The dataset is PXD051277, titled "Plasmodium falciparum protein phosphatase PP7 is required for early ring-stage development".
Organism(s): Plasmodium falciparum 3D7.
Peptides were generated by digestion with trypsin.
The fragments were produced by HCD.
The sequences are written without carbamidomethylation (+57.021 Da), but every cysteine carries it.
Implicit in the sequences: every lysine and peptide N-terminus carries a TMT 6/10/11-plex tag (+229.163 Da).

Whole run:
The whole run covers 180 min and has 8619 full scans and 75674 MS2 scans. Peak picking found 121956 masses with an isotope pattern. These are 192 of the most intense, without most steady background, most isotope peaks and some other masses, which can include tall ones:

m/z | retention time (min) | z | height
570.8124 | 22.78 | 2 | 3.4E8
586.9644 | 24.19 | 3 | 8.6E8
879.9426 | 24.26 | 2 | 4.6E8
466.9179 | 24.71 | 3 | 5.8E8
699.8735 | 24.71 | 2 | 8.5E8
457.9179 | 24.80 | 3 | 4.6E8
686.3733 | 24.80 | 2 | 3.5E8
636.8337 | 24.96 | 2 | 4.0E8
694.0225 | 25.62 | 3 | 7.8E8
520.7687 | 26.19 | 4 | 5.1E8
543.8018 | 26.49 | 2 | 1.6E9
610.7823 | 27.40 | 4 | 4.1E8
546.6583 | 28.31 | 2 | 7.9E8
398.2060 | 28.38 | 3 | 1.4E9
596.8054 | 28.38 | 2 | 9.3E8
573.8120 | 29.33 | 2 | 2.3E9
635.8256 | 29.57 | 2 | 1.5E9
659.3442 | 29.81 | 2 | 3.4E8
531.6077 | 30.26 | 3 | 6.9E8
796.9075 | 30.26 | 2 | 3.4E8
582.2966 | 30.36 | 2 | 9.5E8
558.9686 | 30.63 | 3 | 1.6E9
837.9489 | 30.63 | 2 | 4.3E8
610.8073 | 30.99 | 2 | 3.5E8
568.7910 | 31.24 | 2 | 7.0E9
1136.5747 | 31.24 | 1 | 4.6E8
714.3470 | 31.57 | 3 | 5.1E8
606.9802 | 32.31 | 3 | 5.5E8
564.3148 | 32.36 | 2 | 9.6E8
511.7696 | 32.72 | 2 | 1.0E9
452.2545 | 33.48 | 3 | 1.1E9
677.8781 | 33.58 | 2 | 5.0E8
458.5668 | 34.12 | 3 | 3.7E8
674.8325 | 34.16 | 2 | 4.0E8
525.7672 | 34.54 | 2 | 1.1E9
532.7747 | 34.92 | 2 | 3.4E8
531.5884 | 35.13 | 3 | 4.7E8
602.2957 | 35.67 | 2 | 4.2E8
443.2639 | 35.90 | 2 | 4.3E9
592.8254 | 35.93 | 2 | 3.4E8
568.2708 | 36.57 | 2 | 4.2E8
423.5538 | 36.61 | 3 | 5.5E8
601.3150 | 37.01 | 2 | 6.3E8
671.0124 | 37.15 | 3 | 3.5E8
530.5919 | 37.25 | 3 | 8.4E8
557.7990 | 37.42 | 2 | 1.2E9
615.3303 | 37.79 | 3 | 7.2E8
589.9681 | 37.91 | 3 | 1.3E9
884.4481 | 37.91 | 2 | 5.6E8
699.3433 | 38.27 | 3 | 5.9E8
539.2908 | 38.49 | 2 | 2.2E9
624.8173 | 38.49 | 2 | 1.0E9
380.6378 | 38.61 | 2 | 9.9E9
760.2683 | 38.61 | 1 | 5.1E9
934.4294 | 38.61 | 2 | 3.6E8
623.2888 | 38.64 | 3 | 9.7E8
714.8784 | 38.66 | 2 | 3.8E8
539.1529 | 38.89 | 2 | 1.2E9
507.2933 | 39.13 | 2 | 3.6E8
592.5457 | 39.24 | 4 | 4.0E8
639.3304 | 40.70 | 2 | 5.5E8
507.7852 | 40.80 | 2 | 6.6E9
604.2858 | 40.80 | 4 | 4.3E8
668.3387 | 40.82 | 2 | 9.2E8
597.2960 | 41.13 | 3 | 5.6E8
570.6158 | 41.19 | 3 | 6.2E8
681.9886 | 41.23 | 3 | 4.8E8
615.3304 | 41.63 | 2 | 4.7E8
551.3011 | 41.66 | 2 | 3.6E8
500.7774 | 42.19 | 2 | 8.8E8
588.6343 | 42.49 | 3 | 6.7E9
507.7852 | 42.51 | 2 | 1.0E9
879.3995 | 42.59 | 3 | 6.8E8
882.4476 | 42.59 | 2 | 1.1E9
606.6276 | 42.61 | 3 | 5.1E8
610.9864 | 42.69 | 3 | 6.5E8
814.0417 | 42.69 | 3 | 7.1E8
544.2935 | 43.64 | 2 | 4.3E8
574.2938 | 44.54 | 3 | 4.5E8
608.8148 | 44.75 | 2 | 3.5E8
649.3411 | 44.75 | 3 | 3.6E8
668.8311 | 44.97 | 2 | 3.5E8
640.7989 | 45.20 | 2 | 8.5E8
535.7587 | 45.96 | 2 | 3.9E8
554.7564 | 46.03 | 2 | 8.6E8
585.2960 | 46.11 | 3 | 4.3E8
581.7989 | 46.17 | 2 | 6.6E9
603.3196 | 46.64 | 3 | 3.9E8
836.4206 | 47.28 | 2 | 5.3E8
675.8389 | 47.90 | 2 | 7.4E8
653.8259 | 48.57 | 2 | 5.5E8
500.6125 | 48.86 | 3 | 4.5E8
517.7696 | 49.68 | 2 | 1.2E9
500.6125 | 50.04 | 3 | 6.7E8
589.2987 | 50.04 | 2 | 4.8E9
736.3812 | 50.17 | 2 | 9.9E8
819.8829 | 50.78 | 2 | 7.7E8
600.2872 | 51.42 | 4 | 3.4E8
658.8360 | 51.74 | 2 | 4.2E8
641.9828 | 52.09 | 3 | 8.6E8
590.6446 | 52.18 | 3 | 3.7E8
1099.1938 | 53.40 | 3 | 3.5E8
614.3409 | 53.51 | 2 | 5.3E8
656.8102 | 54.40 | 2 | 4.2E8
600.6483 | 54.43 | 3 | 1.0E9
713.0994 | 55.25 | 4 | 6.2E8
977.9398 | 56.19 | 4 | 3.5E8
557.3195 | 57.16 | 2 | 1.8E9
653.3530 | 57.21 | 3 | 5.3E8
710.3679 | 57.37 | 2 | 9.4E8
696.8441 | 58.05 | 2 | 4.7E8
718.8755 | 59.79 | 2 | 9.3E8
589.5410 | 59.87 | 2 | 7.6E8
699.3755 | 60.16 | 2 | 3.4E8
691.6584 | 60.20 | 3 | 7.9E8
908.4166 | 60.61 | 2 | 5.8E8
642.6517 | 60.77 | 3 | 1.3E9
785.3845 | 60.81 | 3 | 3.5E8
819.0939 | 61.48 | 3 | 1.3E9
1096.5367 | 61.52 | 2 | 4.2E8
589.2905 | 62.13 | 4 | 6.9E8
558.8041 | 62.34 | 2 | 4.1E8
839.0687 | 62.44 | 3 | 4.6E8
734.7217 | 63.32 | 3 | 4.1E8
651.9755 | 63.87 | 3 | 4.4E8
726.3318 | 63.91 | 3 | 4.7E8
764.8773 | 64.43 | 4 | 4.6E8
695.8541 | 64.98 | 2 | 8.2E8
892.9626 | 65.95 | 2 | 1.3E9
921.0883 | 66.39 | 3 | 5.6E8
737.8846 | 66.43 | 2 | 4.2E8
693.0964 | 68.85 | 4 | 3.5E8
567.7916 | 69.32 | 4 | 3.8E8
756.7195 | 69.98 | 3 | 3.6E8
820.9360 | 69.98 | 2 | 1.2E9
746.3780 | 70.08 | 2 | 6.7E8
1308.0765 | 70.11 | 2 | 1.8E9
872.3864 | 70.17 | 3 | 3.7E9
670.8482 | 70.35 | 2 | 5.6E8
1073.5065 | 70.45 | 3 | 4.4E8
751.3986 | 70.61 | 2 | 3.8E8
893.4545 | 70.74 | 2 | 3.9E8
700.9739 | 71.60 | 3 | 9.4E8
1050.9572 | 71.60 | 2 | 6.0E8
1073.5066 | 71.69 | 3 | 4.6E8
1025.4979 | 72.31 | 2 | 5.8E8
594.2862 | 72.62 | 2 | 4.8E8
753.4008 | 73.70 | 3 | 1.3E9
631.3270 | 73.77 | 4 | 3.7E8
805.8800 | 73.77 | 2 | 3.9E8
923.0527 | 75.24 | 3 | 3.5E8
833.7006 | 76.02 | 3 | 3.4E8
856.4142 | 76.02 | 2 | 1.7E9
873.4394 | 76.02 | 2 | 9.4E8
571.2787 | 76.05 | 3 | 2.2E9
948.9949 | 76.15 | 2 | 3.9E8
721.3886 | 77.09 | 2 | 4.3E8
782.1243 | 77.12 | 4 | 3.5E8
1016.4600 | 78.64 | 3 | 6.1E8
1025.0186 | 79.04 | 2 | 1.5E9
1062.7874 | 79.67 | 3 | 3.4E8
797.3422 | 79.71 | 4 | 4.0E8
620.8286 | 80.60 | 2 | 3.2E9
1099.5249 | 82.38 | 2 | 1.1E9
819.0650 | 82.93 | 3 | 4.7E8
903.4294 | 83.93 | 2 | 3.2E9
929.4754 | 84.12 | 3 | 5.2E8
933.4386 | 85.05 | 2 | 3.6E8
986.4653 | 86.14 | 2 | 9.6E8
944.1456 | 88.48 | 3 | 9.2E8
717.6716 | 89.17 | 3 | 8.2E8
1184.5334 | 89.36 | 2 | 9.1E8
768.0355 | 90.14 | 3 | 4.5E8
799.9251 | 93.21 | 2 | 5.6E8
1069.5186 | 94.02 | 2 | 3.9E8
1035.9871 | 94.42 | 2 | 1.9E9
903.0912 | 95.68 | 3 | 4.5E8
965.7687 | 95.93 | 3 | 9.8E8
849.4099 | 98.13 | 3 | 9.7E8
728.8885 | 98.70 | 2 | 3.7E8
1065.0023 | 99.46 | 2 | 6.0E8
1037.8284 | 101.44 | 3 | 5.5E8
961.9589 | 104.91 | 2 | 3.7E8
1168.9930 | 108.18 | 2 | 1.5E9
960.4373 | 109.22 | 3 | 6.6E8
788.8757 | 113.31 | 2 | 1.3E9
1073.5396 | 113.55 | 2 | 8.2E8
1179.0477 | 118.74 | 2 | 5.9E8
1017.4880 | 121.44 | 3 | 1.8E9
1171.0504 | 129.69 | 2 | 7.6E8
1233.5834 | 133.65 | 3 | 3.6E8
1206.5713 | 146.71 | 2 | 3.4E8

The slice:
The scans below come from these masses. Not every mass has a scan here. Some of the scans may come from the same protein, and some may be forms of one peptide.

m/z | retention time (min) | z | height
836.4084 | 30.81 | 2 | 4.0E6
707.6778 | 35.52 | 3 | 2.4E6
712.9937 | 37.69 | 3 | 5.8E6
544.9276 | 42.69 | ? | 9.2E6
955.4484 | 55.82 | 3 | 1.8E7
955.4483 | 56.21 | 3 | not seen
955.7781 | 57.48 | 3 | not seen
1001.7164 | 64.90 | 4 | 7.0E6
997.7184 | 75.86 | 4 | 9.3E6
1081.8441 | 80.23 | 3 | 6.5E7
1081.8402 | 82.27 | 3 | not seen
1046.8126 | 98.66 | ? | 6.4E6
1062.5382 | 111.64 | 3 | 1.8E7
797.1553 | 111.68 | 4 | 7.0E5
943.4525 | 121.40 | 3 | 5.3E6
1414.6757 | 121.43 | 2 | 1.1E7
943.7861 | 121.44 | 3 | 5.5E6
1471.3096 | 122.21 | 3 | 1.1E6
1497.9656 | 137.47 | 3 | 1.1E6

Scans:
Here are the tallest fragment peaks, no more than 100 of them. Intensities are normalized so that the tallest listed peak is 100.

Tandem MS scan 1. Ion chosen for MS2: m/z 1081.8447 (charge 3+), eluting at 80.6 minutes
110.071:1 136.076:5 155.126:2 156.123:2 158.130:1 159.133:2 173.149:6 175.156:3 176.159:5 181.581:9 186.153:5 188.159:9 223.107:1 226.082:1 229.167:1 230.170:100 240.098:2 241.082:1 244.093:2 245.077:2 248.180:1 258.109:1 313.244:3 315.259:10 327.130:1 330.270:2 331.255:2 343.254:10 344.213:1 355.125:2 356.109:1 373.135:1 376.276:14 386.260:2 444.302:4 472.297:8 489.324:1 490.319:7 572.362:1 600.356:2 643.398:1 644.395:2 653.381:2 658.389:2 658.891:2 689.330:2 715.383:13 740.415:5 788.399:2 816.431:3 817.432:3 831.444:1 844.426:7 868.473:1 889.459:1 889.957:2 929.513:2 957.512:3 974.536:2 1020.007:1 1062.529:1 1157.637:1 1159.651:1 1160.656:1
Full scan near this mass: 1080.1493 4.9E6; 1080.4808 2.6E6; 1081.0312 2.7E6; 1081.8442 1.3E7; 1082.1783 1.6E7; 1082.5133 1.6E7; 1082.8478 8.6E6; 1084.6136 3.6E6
Best candidate: LEQDELKYS(ph)DDENEEQSYNK 75% or LEQDELKY(ph)SDDENEEQSYNK 20%
The site of the modification is ambiguous.
Peaks accounted for, assuming the first:
y1	376.276
y2	490.319
y3	653.381
y4	740.415
y5	868.473
b1	343.254
b2	472.297
b3	600.356
b4	715.383
b5	844.426
b6	957.512
b10-H3PO4(2+)	831.444
a1	315.259
a2	444.302
a3	572.362
a5	816.431
a6	929.513
EQD-H2O internal	355.125
EQD internal	373.135
imm(Y)	136.076
whole tag	230.170
a5 isotope	817.432

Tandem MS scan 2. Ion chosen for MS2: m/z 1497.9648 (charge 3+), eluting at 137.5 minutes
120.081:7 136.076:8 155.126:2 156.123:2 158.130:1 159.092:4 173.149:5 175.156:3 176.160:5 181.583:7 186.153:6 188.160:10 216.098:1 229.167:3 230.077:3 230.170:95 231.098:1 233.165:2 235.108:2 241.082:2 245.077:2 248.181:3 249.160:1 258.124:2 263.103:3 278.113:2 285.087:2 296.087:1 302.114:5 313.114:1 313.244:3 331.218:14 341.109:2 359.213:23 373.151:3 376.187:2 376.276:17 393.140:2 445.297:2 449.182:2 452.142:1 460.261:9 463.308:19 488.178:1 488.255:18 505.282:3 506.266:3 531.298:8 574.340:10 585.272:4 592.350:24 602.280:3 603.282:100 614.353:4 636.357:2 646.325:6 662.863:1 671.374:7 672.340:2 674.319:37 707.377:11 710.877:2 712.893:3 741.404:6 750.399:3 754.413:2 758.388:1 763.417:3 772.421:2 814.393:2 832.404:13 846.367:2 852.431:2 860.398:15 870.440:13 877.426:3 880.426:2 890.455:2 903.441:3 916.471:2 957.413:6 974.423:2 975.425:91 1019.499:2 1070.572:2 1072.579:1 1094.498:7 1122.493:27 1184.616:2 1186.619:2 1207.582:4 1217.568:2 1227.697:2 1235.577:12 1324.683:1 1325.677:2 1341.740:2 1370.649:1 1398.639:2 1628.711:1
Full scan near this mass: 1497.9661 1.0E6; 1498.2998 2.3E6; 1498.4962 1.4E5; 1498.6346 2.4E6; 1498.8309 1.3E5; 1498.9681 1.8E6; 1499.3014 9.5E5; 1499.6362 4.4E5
Best candidate: EEDAWDFLYNDNTEEDNQES(ph)DTT(ph)NKYDESK 60% or EEDAWDFLYNDNT(ph)EEDNQESDTT(ph)NKYDESK 15% or EEDAWDFLYNDNTEEDNQES(ph)DT(ph)TNKYDESK 10% or EEDAWDFLYNDNT(ph)EEDNQES(ph)DTTNKYDESK 5%
The site of the modification is ambiguous.
Peaks accounted for, assuming the first:
y1	376.276
y2	463.308
y3	592.350
y4	707.377
y5	870.440
y6	1227.697
y6(2+)	614.353
y7	1341.740
y7(2+)	671.374
b1	359.213
b2	488.255
b3	603.282
b4	674.319
b5	860.398
b6	975.425
b7	1122.493
b8	1235.577
b9	1398.639
y2-H2O	445.297
y3-H2O	574.340
y5-H2O	852.431
y7-NH3(2+)	662.863
y8-H3PO4(2+)	712.893
y9-H3PO4(2+)	763.417
b3-H2O	585.272
b6-H2O	957.413
b8-H2O	1217.568
a1	331.218
a2	460.261
a4	646.325
a5	832.404
a7	1094.498
a8	1207.582
a9	1370.649
NT internal	216.098
ND internal	230.077
TE internal	231.098
DF-CO internal	235.108
ED internal	245.077
AW internal	258.124
DF internal	263.103
YN internal	278.113
WD internal	302.114
DAW internal	373.151
DFL internal	376.187
YND internal	393.140
WDF internal	449.182
DAWD internal	488.178
KYD internal	636.357
NKYD internal	750.399
imm(F)	120.081
imm(Y)	136.076
imm(W)	159.092
whole tag	230.170

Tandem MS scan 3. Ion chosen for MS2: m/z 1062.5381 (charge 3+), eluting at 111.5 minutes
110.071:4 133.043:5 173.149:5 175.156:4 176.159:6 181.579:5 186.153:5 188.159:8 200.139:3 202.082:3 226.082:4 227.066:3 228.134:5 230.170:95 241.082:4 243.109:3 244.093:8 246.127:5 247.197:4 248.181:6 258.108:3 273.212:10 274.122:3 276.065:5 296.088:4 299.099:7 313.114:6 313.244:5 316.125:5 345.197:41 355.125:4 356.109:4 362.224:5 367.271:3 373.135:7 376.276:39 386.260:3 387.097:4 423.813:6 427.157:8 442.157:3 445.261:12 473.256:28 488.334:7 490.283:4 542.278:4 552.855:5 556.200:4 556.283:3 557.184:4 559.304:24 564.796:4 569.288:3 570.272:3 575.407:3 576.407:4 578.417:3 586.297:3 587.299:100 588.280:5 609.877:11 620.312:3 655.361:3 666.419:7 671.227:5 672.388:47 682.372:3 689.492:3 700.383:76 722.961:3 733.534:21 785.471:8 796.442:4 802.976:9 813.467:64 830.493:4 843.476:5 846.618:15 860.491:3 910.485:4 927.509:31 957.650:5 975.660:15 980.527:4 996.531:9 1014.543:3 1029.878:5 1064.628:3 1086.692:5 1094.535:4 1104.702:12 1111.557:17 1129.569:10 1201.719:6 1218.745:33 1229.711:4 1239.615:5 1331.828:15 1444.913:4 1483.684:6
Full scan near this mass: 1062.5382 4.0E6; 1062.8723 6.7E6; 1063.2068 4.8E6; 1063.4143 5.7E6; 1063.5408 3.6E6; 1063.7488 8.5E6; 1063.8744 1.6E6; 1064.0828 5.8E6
Best candidate: DQNILNS(ph)DQEDCLINEELKK 99%
Peaks accounted for:
y1	376.276
y2	733.534
y2(2+)	367.271
y3	846.618
y3(2+)	423.813
y4	975.660
y4(2+)	488.334
y5	1104.702
y5(2+)	552.855
y6	1218.745
y6(2+)	609.877
y7	1331.828
y7(2+)	666.419
y8	1444.913
y8(2+)	722.961
y9(2+)	802.976
y10(2+)	860.491
b1	345.197
b2	473.256
b3	587.299
b4	700.383
b5	813.467
b6	927.509
y4-H2O	957.650
y5-H2O	1086.692
y6-NH3	1201.719
y12-NH3(2+)	980.527
b3-H2O	569.288
b3-NH3	570.272
b4-H2O	682.372
b5-NH3	796.442
b6-NH3	910.485
b7-H3PO4	996.531
b8-H3PO4	1111.557
b9-H3PO4	1239.615
b11-H3PO4	1483.684
a2	445.261
a3	559.304
a4	672.388
a5	785.471
p-H3PO4(3+)	1029.878
NI-CO internal	200.139
NI internal	228.134
QN internal	243.109
DQ internal	244.093
CL-CO internal	246.127
QE internal	258.108
CL internal	274.122
DC internal	276.065
DQE-H2O internal	355.125
DQE internal	373.135
imm(C(cam))	133.043
whole tag	230.170

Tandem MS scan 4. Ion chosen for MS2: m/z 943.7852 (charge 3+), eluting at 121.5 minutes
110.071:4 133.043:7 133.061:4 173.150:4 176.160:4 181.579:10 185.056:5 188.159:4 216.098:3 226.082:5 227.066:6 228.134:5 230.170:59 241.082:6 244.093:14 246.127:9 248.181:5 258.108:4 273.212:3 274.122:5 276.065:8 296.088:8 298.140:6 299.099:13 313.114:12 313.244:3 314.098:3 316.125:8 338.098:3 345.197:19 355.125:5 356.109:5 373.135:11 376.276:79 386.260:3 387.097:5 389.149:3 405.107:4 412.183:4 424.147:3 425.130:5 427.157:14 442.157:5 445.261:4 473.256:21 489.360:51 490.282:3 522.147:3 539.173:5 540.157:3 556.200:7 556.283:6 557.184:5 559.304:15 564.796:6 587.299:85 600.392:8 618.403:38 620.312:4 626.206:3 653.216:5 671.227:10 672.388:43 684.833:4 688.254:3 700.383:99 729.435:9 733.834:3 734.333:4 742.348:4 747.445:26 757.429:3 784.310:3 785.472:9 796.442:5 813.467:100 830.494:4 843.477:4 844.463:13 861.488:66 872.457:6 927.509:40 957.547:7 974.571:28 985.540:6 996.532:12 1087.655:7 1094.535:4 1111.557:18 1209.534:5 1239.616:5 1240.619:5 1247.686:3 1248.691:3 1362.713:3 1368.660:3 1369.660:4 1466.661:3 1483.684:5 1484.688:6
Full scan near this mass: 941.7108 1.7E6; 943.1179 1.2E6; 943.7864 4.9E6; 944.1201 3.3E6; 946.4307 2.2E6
Best candidate: DQNILNS(ph)DQEDCLINEELK at M+1 99%
Peaks accounted for:
y1	376.276
y2	489.360
y3	618.403
y4	747.445
y5	861.488
y6	974.571
y7	1087.655
y8	1247.686
y9	1362.713
b1	345.197
b2	473.256
b3	587.299
b4	700.383
b5	813.467
b6	927.509
b8	1209.534
y3-H2O	600.392
y4-H2O	729.435
y5-H2O	843.477
y5-NH3	844.463
y6-NH3	957.547
b5-NH3	796.442
b7-H3PO4	996.532
b8-H3PO4	1111.557
b9-H3PO4	1239.616
b10-H3PO4	1368.660
b11-H3PO4	1483.684
a2	445.261
a3	559.304
a4	672.388
a5	785.472
DQ-CO internal	216.098
NI internal	228.134
DQ internal	244.093
CL-CO internal	246.127
QE internal	258.108
CL internal	274.122
DC internal	276.065
DQE-H2O internal	355.125
DQE internal	373.135
EDC-H2O internal	387.097
DCL internal	389.149
EDC internal	405.107
imm(C(cam))	133.043
whole tag	230.170
b9-H3PO4 isotope	1240.619
y8 isotope	1248.691
b10-H3PO4 isotope	1369.660
b11-H3PO4 isotope	1484.688

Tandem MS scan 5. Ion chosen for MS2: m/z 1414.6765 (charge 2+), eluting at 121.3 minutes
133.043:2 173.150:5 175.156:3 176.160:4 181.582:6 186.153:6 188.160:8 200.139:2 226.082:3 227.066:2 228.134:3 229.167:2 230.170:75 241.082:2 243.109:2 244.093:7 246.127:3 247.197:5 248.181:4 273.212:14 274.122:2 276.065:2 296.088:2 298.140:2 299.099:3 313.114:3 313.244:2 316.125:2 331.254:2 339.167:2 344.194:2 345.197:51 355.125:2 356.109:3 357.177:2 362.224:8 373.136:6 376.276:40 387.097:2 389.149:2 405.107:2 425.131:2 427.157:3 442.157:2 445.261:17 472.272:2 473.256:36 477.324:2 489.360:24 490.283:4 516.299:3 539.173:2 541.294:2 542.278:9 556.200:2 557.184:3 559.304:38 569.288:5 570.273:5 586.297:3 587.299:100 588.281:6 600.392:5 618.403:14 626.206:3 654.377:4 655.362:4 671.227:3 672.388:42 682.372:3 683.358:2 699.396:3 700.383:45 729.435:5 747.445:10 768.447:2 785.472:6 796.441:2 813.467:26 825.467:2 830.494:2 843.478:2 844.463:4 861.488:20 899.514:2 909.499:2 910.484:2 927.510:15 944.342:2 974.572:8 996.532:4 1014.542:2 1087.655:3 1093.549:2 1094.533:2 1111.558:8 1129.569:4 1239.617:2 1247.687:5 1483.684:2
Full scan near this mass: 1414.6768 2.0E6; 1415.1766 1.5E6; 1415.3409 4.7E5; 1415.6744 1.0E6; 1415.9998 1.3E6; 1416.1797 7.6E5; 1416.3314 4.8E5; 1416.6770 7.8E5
Compared with scan 3, the neutral mass is about 357.25 Da lighter. Recurring here: scan 3's b1, b2, b3, b4, b5, b6 and y1. Shifted by that mass: that scan's y3 to 489.360 (y2 here), y4 to 618.403 (y3 here), y5 to 747.445 (y4 here), y6 to 861.488 (y5 here), y7 to 974.572 (y6 here).
Best candidate: DQNILNS(ph)DQEDCLINEELK 99%
Peaks accounted for:
y1	376.276
y2	489.360
y3	618.403
y4	747.445
y5	861.488
y6	974.572
y7	1087.655
y8	1247.687
b1	345.197
b2	473.256
b3	587.299
b4	700.383
b5	813.467
b6	927.510
y3-H2O	600.392
y4-H2O	729.435
y5-H2O	843.478
y5-NH3	844.463
y17-H3PO4(2+)	1129.569
b3-H2O	569.288
b3-NH3	570.273
b4-H2O	682.372
b4-NH3	683.358
b5-NH3	796.441
b6-H2O	909.499
b6-NH3	910.484
b7-H3PO4	996.532
b8-H3PO4	1111.558
b9-H3PO4	1239.617
b11-H3PO4	1483.684
a2	445.261
a3	559.304
a4	672.388
a5	785.472
a6	899.514
NI-CO internal	200.139
NI internal	228.134
QN internal	243.109
DQ internal	244.093
CL-CO internal	246.127
CL internal	274.122
DC internal	276.065
INE-H2O internal	339.167
DQE-H2O internal	355.125
INE internal	357.177
DQE internal	373.136
EDC-H2O internal	387.097
DCL internal	389.149
EDC internal	405.107
imm(C(cam))	133.043
whole tag	230.170

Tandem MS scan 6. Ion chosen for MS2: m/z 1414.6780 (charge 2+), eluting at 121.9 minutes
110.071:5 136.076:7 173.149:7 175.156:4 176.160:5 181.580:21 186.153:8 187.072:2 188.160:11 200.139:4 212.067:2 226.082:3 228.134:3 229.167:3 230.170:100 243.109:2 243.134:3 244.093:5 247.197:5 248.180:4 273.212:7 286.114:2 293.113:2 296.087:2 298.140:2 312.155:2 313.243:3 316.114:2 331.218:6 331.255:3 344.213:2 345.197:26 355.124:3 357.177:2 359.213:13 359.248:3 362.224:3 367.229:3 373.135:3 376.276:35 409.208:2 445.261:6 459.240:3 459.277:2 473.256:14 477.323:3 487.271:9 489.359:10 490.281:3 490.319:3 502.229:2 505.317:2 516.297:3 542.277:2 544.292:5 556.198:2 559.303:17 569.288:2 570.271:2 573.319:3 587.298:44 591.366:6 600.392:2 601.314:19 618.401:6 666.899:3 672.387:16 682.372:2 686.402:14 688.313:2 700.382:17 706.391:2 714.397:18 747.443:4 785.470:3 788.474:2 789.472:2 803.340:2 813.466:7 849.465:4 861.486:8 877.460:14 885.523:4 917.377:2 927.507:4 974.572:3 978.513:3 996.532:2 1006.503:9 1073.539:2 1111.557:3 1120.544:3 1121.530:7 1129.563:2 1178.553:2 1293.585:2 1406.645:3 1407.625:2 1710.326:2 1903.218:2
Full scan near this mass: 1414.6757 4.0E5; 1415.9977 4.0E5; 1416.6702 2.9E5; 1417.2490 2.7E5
The same precursor as scan 5. Recurring here: scan 5's b5, b6, y1, y2, y3, y4, y5 and y6.
Best candidate: DQNILNS(ph)DQEDCLINEELK 99%
Peaks accounted for:
y1	376.276
y2	489.359
y3	618.401
y4	747.443
y5	861.486
y6	974.572
y16(2+)	1121.530
y17(2+)	1178.553
b1	345.197
b2	473.256
b3	587.298
b4	700.382
b5	813.466
b6	927.507
y1-NH3	359.248
y3-H2O	600.392
y17-H3PO4(2+)	1129.563
b3-H2O	569.288
b3-NH3	570.271
b4-H2O	682.372
b7-H3PO4	996.532
b8-H3PO4	1111.557
a2	445.261
a3	559.303
a4	672.387
a5	785.470
DQE-H2O internal	355.124
INE internal	357.177
DQE internal	373.135
DCLI internal	502.229
whole tag	230.170

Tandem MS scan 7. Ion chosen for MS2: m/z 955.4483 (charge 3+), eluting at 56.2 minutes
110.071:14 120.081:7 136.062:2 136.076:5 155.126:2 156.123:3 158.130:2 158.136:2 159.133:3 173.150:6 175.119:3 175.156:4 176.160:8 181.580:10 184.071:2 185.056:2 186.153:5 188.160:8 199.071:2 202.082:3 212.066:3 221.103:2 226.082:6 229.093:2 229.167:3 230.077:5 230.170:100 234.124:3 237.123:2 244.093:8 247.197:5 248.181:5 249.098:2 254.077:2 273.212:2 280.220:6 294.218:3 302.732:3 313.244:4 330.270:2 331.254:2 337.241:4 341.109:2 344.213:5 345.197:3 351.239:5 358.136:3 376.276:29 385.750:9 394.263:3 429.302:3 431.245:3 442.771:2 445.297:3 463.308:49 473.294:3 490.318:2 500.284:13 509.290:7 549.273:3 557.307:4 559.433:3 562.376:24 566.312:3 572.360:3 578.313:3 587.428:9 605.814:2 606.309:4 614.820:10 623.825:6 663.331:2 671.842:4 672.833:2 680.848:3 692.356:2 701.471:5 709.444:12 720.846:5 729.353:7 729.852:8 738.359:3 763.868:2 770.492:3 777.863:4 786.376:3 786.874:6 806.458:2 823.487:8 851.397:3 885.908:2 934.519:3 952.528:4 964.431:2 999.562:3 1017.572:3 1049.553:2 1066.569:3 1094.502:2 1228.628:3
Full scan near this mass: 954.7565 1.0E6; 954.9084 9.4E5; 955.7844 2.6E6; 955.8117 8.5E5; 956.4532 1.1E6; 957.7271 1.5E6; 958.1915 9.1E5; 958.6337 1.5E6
Best candidate: KNS(ph)NDNDNDNENENFVSK 99%
Peaks accounted for:
y1	376.276
y2	463.308
y3	562.376
y4	709.444
y5	823.487
y6	952.528
y7	1066.569
b1	587.428
b1(2+)	294.218
b2	701.471
b2(2+)	351.239
b5(2+)	549.273
y2-H2O	445.297
y5-NH3	806.458
y6-H2O	934.519
y7-NH3	1049.553
b3-H3PO4	770.492
b3-H3PO4(2+)	385.750
b4-H3PO4(2+)	442.771
b5-H3PO4	999.562
b5-H3PO4(2+)	500.284
b6-H3PO4(2+)	557.307
b7-H3PO4	1228.628
b7-H3PO4(2+)	614.820
b8-H3PO4(2+)	671.842
b9-H3PO4(2+)	729.353
b10-H3PO4(2+)	786.376
a1	559.433
NEN internal	358.136
imm(F)	120.081
whole tag	230.170
b9-H3PO4(2+) isotope	729.852
b10-H3PO4(2+) isotope	786.874

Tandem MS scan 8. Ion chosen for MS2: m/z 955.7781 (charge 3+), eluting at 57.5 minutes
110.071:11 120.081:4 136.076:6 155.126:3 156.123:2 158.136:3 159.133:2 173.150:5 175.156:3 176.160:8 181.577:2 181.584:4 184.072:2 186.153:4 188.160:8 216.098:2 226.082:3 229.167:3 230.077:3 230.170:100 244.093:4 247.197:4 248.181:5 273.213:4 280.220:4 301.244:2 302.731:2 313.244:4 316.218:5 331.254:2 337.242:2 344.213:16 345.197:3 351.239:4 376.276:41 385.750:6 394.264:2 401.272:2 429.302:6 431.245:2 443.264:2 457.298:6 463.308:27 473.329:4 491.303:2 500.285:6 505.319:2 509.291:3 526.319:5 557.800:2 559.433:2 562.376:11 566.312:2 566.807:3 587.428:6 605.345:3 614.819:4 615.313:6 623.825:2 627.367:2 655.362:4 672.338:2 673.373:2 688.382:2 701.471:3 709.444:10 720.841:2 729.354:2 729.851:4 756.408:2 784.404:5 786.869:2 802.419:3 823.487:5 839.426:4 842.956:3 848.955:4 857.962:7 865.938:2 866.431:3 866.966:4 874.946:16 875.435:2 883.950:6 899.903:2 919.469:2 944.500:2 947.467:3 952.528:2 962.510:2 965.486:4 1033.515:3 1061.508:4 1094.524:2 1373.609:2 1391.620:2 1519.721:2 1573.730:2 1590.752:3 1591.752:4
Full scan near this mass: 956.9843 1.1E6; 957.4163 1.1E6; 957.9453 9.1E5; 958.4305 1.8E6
Relative to scan 7, the neutral mass is about 0.99 Da heavier. Shared peaks include that scan's b2, b2(2+), y1, y2, y3, y4, y5 and y6.
Best candidate: KNS(ph)NDN(deam)DNDNENENFVSK 65% or KNS(ph)N(deam)DNDNDNENENFVSK 15% or KNS(ph)NDNDN(deam)DNENENFVSK 5%
Peaks accounted for, assuming the first:
y1	376.276
y2	463.308
y3	562.376
y4	709.444
y5	823.487
y6	952.528
b1	587.428
b2	701.471
b2(2+)	351.239
b3-H3PO4(2+)	385.750
b4-NH3	965.486
b5-H3PO4(2+)	500.285
b6-H3PO4(2+)	557.800
b7-H3PO4(2+)	615.313
b8-H3PO4(2+)	672.338
b9-H3PO4(2+)	729.851
b10-H3PO4(2+)	786.869
a1	559.433
imm(F)	120.081
whole tag	230.170

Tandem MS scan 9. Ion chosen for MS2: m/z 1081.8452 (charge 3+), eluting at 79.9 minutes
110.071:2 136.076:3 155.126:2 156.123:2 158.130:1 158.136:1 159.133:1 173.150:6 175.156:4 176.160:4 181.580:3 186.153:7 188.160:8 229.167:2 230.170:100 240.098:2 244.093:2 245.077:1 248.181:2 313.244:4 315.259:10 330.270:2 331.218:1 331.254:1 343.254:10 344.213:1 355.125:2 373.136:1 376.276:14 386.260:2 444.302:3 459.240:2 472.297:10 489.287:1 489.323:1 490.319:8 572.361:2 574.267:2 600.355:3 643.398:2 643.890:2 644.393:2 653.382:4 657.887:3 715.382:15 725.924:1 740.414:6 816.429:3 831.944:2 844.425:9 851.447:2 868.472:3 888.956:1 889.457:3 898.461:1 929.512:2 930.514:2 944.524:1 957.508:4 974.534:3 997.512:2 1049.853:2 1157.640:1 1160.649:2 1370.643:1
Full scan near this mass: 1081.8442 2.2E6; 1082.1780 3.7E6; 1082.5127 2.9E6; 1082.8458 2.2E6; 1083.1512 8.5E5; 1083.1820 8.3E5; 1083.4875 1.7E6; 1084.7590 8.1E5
Best candidate: LEQDELKYS(ph)DDENEEQSYNK 85% or LEQDELKY(ph)SDDENEEQSYNK 10%
The site of the modification is ambiguous.
Peaks accounted for, assuming the first:
y1	376.276
y2	490.319
y3	653.382
y4	740.414
y5	868.472
y6	997.512
b1	343.254
b2	472.297
b3	600.355
b4	715.382
b5	844.425
b6	957.508
b7(2+)	657.887
y5-NH3	851.447
b11-H3PO4(2+)	888.956
a1	315.259
a2	444.302
a3	572.361
a5	816.429
a6	929.512
EQD-H2O internal	355.125
EQD internal	373.136
imm(Y)	136.076
whole tag	230.170
a6 isotope	930.514

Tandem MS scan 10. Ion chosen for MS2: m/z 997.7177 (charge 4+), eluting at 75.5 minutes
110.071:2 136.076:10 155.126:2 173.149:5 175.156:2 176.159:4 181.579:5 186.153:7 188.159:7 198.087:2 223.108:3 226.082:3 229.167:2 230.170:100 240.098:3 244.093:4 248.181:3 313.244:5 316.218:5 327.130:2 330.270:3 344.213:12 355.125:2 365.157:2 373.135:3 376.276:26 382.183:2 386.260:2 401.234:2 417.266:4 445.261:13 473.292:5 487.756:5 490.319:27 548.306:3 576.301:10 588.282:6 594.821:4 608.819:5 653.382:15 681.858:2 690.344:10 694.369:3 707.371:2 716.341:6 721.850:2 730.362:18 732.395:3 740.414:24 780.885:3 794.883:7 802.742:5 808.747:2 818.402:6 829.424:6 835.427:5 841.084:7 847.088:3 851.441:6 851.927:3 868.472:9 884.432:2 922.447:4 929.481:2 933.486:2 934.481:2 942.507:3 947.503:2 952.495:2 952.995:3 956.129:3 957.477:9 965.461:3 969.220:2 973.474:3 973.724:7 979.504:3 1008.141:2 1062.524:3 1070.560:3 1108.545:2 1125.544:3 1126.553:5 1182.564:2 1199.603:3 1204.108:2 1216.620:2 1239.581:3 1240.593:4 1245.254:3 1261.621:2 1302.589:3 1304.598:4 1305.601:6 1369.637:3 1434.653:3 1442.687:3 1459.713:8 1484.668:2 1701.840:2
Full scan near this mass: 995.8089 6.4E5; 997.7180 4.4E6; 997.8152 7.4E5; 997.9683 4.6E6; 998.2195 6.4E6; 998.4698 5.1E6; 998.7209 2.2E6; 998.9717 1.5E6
Best candidate: NTMNQRLEQDELKYS(ph)DDENEEQSYNK 45% or NTMNQRLEQDELKY(ph)SDDENEEQSYNK 45% or NTMNQRLEQDEIKY(ph)SDDENEEQSYNK 5%
Peaks accounted for, assuming the first:
y1	376.276
y2	490.319
y3	653.382
y4	740.414
y5	868.472
y7	1126.553
y8	1240.593
y9	1369.637
y10	1484.668
b1	344.213
b2	445.261
b3	576.301
b4	690.344
b5	818.402
b6(2+)	487.756
b8	1216.620
b8(2+)	608.819
b10	1459.713
b10(2+)	730.362
b11(2+)	794.883
b12	1701.840
y2-NH3	473.292
y6-H2O	979.504
y7-H2O	1108.545
b6-NH3	957.477
b7-NH3	1070.560
b8-NH3	1199.603
b10-NH3	1442.687
b10-NH3(2+)	721.850
a1	316.218
a2	417.266
a3	548.306
QD internal	244.093
EQD-H2O internal	355.125
EQD internal	373.135
imm(Y)	136.076
whole tag	230.170

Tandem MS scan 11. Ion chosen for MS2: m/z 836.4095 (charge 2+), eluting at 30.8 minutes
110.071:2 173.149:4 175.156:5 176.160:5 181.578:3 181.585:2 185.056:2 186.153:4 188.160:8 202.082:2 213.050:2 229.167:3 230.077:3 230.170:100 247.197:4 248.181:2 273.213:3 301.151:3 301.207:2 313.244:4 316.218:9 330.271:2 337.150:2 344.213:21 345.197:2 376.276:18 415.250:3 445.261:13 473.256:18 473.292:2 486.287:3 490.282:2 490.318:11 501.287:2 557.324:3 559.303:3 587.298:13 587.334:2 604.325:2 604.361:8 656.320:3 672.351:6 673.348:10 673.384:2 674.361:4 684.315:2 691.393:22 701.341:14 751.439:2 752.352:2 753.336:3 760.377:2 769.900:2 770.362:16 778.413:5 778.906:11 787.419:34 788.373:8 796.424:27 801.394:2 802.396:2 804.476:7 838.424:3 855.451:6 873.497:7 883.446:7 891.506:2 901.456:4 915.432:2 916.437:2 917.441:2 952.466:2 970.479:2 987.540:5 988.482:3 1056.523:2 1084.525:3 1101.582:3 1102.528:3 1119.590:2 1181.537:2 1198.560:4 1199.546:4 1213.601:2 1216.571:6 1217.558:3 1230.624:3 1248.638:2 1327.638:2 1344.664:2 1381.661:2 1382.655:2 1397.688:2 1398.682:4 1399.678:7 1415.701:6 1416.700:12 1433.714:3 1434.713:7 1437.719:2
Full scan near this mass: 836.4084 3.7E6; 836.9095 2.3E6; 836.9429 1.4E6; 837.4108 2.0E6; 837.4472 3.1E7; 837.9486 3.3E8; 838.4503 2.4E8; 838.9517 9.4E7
Best candidate: NENNS(ph)ISNNK 95%
Peaks accounted for:
y1	376.276
y2	490.318
y3	604.361
y4	691.393
y5	804.476
b1	344.213
b2	473.256
b3	587.298
b4	701.341
y2-NH3	473.292
y3-NH3	587.334
y4-H2O	673.384
y4-NH3	674.361
y6-H3PO4	873.497
y7-H3PO4	987.540
y8-H3PO4	1101.582
y9-H3PO4	1230.624
b4-NH3	684.315
b5-H3PO4	770.362
b6-H3PO4	883.446
b7-H3PO4	970.479
b8-H3PO4	1084.525
b9-H3PO4	1198.560
a1	316.218
a2	445.261
a3	559.303
a4	673.348
p-H3PO4(2+)	787.419
SN internal	202.082
whole tag	230.170

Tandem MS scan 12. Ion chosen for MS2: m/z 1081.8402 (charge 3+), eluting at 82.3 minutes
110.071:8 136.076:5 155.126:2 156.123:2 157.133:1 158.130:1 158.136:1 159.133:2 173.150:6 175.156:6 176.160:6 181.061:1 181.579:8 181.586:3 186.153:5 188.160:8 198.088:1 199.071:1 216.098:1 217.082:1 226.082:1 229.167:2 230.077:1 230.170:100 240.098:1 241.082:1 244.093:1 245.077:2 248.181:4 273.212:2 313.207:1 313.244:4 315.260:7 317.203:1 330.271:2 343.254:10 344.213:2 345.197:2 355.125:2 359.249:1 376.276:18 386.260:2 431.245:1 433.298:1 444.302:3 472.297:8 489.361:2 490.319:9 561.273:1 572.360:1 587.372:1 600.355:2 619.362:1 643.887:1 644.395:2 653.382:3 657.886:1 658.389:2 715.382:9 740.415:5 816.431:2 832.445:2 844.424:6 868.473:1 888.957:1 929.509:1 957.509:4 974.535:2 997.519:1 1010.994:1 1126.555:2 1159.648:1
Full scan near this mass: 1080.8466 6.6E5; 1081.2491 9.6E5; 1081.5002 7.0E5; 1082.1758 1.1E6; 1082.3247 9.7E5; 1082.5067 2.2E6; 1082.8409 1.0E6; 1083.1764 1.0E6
Same precursor as scan 9, but 2 min later. The peaks in common include that scan's b6, b7(2+), y1, y2, y3, y4, y5 and y6.
Best candidate: LEQDELKYS(ph)DDENEEQSYNK 70% or LEQDELKY(ph)SDDENEEQSYNK 15% or LEQDEIKYS(ph)DDENEEQSYNK 10%
Peaks accounted for, assuming the first:
y1	376.276
y2	490.319
y3	653.382
y4	740.415
y5	868.473
y6	997.519
y7	1126.555
b1	343.254
b2	472.297
b3	600.355
b4	715.382
b5	844.424
b6	957.509
b7(2+)	657.886
y1-NH3	359.249
b11-H3PO4(2+)	888.957
a1	315.260
a2	444.302
a3	572.360
a5	816.431
a6	929.509
imm(Y)	136.076
whole tag	230.170
b7(2+) isotope	658.389

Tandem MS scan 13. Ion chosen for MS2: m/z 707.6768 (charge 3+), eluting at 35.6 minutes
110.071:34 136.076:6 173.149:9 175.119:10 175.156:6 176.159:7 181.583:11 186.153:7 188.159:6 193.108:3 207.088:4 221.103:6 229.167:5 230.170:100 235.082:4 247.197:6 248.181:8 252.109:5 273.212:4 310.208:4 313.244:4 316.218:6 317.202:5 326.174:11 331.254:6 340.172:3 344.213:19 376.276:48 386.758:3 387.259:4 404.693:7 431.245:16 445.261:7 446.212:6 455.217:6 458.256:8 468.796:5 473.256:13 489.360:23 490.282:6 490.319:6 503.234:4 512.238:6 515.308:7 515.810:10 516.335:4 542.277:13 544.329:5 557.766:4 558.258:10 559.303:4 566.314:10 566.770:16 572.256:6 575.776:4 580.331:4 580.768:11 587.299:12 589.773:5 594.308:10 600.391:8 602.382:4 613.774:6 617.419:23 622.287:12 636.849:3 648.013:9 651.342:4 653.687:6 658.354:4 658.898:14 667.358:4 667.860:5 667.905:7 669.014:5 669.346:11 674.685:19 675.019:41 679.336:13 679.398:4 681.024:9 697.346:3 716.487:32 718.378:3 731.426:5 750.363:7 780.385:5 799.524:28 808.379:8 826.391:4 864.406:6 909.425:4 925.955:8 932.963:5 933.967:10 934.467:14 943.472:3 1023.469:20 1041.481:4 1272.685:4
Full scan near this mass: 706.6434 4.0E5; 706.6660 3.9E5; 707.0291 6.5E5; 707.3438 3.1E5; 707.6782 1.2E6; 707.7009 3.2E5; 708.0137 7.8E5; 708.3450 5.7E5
Best candidate: NES(ph)HETNHM(ox)VQLK 90% or NESHET(ph)NHM(ox)VQLK 10%
The site of the modification is ambiguous.
Peaks accounted for, assuming the first:
y1	376.276
y2	489.360
y3	617.419
y4	716.487
b1	344.213
b2	473.256
y3-NH3	600.391
y5-CH4SO	799.524
b3-H3PO4	542.277
b4-H3PO4	679.336
b4-H3PO4(2+)	340.172
b5-H3PO4	808.379
b5-H3PO4(2+)	404.693
b6-H3PO4	909.425
b6-H3PO4(2+)	455.217
b7-H3PO4	1023.469
b7-H3PO4(2+)	512.238
b8-H3PO4(2+)	580.768
a1	316.218
a2	445.261
p-H3PO4(3+)	675.019
imm(H)	110.071
whole tag	230.170

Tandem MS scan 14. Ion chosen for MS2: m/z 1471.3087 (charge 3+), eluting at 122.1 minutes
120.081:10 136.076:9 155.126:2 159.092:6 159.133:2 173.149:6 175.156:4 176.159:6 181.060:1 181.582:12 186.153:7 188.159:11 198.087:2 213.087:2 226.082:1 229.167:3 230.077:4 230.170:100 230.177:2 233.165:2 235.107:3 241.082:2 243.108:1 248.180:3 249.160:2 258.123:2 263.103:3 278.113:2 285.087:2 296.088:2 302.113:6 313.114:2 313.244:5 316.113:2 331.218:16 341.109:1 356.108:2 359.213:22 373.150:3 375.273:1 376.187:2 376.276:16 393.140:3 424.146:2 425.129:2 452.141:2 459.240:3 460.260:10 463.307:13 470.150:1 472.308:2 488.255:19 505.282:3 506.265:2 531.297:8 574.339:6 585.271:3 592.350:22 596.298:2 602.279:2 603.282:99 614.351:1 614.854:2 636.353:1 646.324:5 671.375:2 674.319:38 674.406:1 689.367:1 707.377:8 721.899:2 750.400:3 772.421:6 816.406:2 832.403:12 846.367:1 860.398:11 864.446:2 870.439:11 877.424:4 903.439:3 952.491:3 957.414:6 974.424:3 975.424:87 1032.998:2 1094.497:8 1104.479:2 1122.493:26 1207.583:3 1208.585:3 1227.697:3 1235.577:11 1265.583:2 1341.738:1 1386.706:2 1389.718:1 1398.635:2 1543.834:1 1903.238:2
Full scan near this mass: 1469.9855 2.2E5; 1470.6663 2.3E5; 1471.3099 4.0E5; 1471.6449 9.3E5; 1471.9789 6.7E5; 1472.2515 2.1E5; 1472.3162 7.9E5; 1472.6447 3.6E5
Best candidate: EEDAWDFLYNDNTEEDNQES(ph)DTTNKYDESK 90% or EEDAWDFLYNDNT(ph)EEDNQESDTTNKYDESK 5%
The site of the modification is ambiguous.
Peaks accounted for, assuming the first:
y1	376.276
y2	463.307
y3	592.350
y4	707.377
y5	870.439
y6	1227.697
y6(2+)	614.351
y7	1341.738
y7(2+)	671.375
y8(2+)	721.899
y9	1543.834
y9(2+)	772.421
b1	359.213
b2	488.255
b3	603.282
b4	674.319
b5	860.398
b6	975.424
b7	1122.493
b8	1235.577
b9	1398.635
y3-H2O	574.339
y4-H2O	689.367
y11-H3PO4(2+)	864.446
b3-H2O	585.271
b6-H2O	957.414
b7-H2O	1104.479
a1	331.218
a2	460.260
a4	646.324
a5	832.403
a7	1094.497
a8	1207.583
ND internal	230.077
DF-CO internal	235.107
NQ internal	243.108
AW internal	258.123
DF internal	263.103
YN internal	278.113
WD internal	302.113
EDA internal	316.113
DAW internal	373.150
DFL internal	376.187
YND internal	393.140
NK internal	472.308
KYD internal	636.353
TTNK internal	674.406
NKYD internal	750.400
imm(F)	120.081
imm(Y)	136.076
imm(W)	159.092
whole tag	230.170
y6(2+) isotope	614.854
a8 isotope	1208.585

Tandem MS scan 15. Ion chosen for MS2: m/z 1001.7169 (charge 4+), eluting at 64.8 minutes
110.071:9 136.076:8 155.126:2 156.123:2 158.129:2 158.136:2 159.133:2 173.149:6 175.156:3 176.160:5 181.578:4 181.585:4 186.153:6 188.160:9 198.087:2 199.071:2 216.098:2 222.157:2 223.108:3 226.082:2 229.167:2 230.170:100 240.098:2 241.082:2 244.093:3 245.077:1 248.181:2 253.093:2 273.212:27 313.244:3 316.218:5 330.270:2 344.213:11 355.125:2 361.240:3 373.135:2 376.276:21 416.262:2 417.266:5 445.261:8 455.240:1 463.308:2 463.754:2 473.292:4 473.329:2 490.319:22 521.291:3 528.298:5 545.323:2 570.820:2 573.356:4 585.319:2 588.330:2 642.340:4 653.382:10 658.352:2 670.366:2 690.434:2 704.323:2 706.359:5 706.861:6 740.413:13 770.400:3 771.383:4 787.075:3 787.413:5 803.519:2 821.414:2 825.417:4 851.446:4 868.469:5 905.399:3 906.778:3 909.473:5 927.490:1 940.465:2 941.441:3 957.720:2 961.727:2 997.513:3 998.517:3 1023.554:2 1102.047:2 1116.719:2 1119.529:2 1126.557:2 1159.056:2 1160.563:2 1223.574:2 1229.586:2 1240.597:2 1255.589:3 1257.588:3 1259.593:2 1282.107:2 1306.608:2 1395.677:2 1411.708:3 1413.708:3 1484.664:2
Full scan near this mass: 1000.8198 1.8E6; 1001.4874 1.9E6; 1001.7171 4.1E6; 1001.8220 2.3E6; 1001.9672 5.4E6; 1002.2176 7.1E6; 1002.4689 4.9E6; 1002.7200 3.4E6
Against scan 9, this peptide measures about 760.32 Da heavier. Recurring here: that scan's y1, y2, y3, y4, y5 and y6.
Best candidate: NTM(ox)NQRLEQDELKYS(ph)DDENEEQSYNK 70% or NTM(ox)NQRLEQDELKY(ph)SDDENEEQSYNK 15%
The site of the modification is ambiguous.
Peaks accounted for, assuming the first:
y1	376.276
y2	490.319
y3	653.382
y4	740.413
y5	868.469
y6	997.513
y7	1126.557
y8	1240.597
y10	1484.664
b1	344.213
b2	445.261
y2-NH3	473.292
y5-NH3	851.446
y8-NH3	1223.574
b3-CH4SO	528.298
b4-CH4SO	642.340
b5-CH4SO	770.400
b10-CH4SO	1411.708
a1	316.218
a2	417.266
EQD-H2O internal	355.125
EQD internal	373.135
imm(Y)	136.076
whole tag	230.170
y6 isotope	998.517

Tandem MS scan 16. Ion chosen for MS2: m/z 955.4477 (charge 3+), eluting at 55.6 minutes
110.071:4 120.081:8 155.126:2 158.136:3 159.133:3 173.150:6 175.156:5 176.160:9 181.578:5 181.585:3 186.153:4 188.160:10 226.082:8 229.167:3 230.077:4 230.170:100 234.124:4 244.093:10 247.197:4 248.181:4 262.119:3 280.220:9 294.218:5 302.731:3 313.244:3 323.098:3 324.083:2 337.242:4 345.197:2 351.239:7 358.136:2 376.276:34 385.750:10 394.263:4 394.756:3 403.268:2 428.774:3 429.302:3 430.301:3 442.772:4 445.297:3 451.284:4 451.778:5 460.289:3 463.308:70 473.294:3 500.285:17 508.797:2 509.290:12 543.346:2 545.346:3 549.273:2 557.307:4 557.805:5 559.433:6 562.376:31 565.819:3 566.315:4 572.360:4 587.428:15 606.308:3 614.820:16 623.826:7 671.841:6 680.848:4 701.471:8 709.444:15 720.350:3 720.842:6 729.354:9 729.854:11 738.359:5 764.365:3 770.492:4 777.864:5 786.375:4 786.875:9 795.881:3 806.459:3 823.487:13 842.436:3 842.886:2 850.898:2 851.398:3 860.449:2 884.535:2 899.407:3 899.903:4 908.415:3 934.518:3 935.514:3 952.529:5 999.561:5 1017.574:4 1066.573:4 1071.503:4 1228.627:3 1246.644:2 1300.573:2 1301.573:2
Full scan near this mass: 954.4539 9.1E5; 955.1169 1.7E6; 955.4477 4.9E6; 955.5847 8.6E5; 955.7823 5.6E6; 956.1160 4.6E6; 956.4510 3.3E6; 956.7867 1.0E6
The same precursor as scan 7. The peaks in common include scan 7's b5(2+), y1, y2, y3, y4, y5, y6 and y7.
Best candidate: KNS(ph)NDNDNDNENENFVSK 99%
Peaks accounted for:
y1	376.276
y2	463.308
y3	562.376
y4	709.444
y5	823.487
y6	952.529
y7	1066.573
b1	587.428
b1(2+)	294.218
b2	701.471
b2(2+)	351.239
b5(2+)	549.273
y2-H2O	445.297
y3-NH3	545.346
y5-NH3	806.459
y6-H2O	934.518
b3-H3PO4	770.492
b3-H3PO4(2+)	385.750
b4-H3PO4	884.535
b4-H3PO4(2+)	442.772
b5-H3PO4	999.561
b5-H3PO4(2+)	500.285
b6-H3PO4(2+)	557.307
b7-H3PO4	1228.627
b7-H3PO4(2+)	614.820
b8-H3PO4(2+)	671.841
b9-H3PO4(2+)	729.354
b10-H3PO4(2+)	786.375
b11-H3PO4(2+)	850.898
a1	559.433
NE-H2O internal	226.082
ND internal	230.077
NF-CO internal	234.124
NE internal	244.093
NF internal	262.119
NEN internal	358.136
imm(F)	120.081
whole tag	230.170
b6-H3PO4(2+) isotope	557.805
b9-H3PO4(2+) isotope	729.854
b11-H3PO4(2+) isotope	851.398
y6-H2O isotope	935.514

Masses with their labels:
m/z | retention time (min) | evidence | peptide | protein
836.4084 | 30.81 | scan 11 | NENNS(ph)ISNNK | U4/U6.U5 tri-snRNP-associated protein 1, putative (O97303)
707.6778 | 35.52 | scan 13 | NES(ph)HETNHM(ox)VQLK (site uncertain) | U4/U6.U5 tri-snRNP-associated protein 1, putative (O97303)
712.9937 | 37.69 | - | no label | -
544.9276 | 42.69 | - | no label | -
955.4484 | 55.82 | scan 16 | KNS(ph)NDNDNDNENENFVSK | U4/U6.U5 tri-snRNP-associated protein 1, putative (O97303)
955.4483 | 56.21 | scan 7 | KNS(ph)NDNDNDNENENFVSK | U4/U6.U5 tri-snRNP-associated protein 1, putative (O97303)
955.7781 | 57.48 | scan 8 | KNS(ph)NDN(deam)DNDNENENFVSK (uncertain) | U4/U6.U5 tri-snRNP-associated protein 1, putative (O97303)
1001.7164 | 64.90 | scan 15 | NTM(ox)NQRLEQDELKYS(ph)DDENEEQSYNK (site uncertain) | U4/U6.U5 tri-snRNP-associated protein 1, putative (O97303)
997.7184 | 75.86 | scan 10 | NTMNQRLEQDELKYS(ph)DDENEEQSYNK (site uncertain) | U4/U6.U5 tri-snRNP-associated protein 1, putative (O97303)
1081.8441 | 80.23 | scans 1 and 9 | LEQDELKYS(ph)DDENEEQSYNK (site uncertain) | U4/U6.U5 tri-snRNP-associated protein 1, putative (O97303)
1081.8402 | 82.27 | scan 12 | LEQDELKYS(ph)DDENEEQSYNK (site uncertain) | U4/U6.U5 tri-snRNP-associated protein 1, putative (O97303)
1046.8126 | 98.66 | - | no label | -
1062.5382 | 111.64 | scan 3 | DQNILNS(ph)DQEDCLINEELKK | U4/U6.U5 tri-snRNP-associated protein 1, putative (O97303)
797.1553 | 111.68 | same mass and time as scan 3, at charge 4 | DQNILNS(ph)DQEDCLINEELKK | U4/U6.U5 tri-snRNP-associated protein 1, putative (O97303)
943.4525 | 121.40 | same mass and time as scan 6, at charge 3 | DQNILNS(ph)DQEDCLINEELK | U4/U6.U5 tri-snRNP-associated protein 1, putative (O97303)
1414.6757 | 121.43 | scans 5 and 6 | DQNILNS(ph)DQEDCLINEELK | U4/U6.U5 tri-snRNP-associated protein 1, putative (O97303)
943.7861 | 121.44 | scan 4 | DQNILNS(ph)DQEDCLINEELK at M+1 | U4/U6.U5 tri-snRNP-associated protein 1, putative (O97303)
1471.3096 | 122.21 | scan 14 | EEDAWDFLYNDNTEEDNQES(ph)DTTNKYDESK (site uncertain) | U4/U6.U5 tri-snRNP-associated protein 1, putative (O97303)
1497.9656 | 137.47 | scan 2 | EEDAWDFLYNDNTEEDNQES(ph)DTT(ph)NKYDESK (site uncertain) | U4/U6.U5 tri-snRNP-associated protein 1, putative (O97303)

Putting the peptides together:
- Scans 1, 2, 3, 4, 5, 6, 7, 8, 9, 10, 11, 12, 13, 14, 15 and 16: 8 peptides of U4/U6.U5 tri-snRNP-associated protein 1, putative (PF3D7_0323700, O97303). These scans cover residues 102-127, 135-152, 172-191, 277-299 and 312-341 of its 693 residues.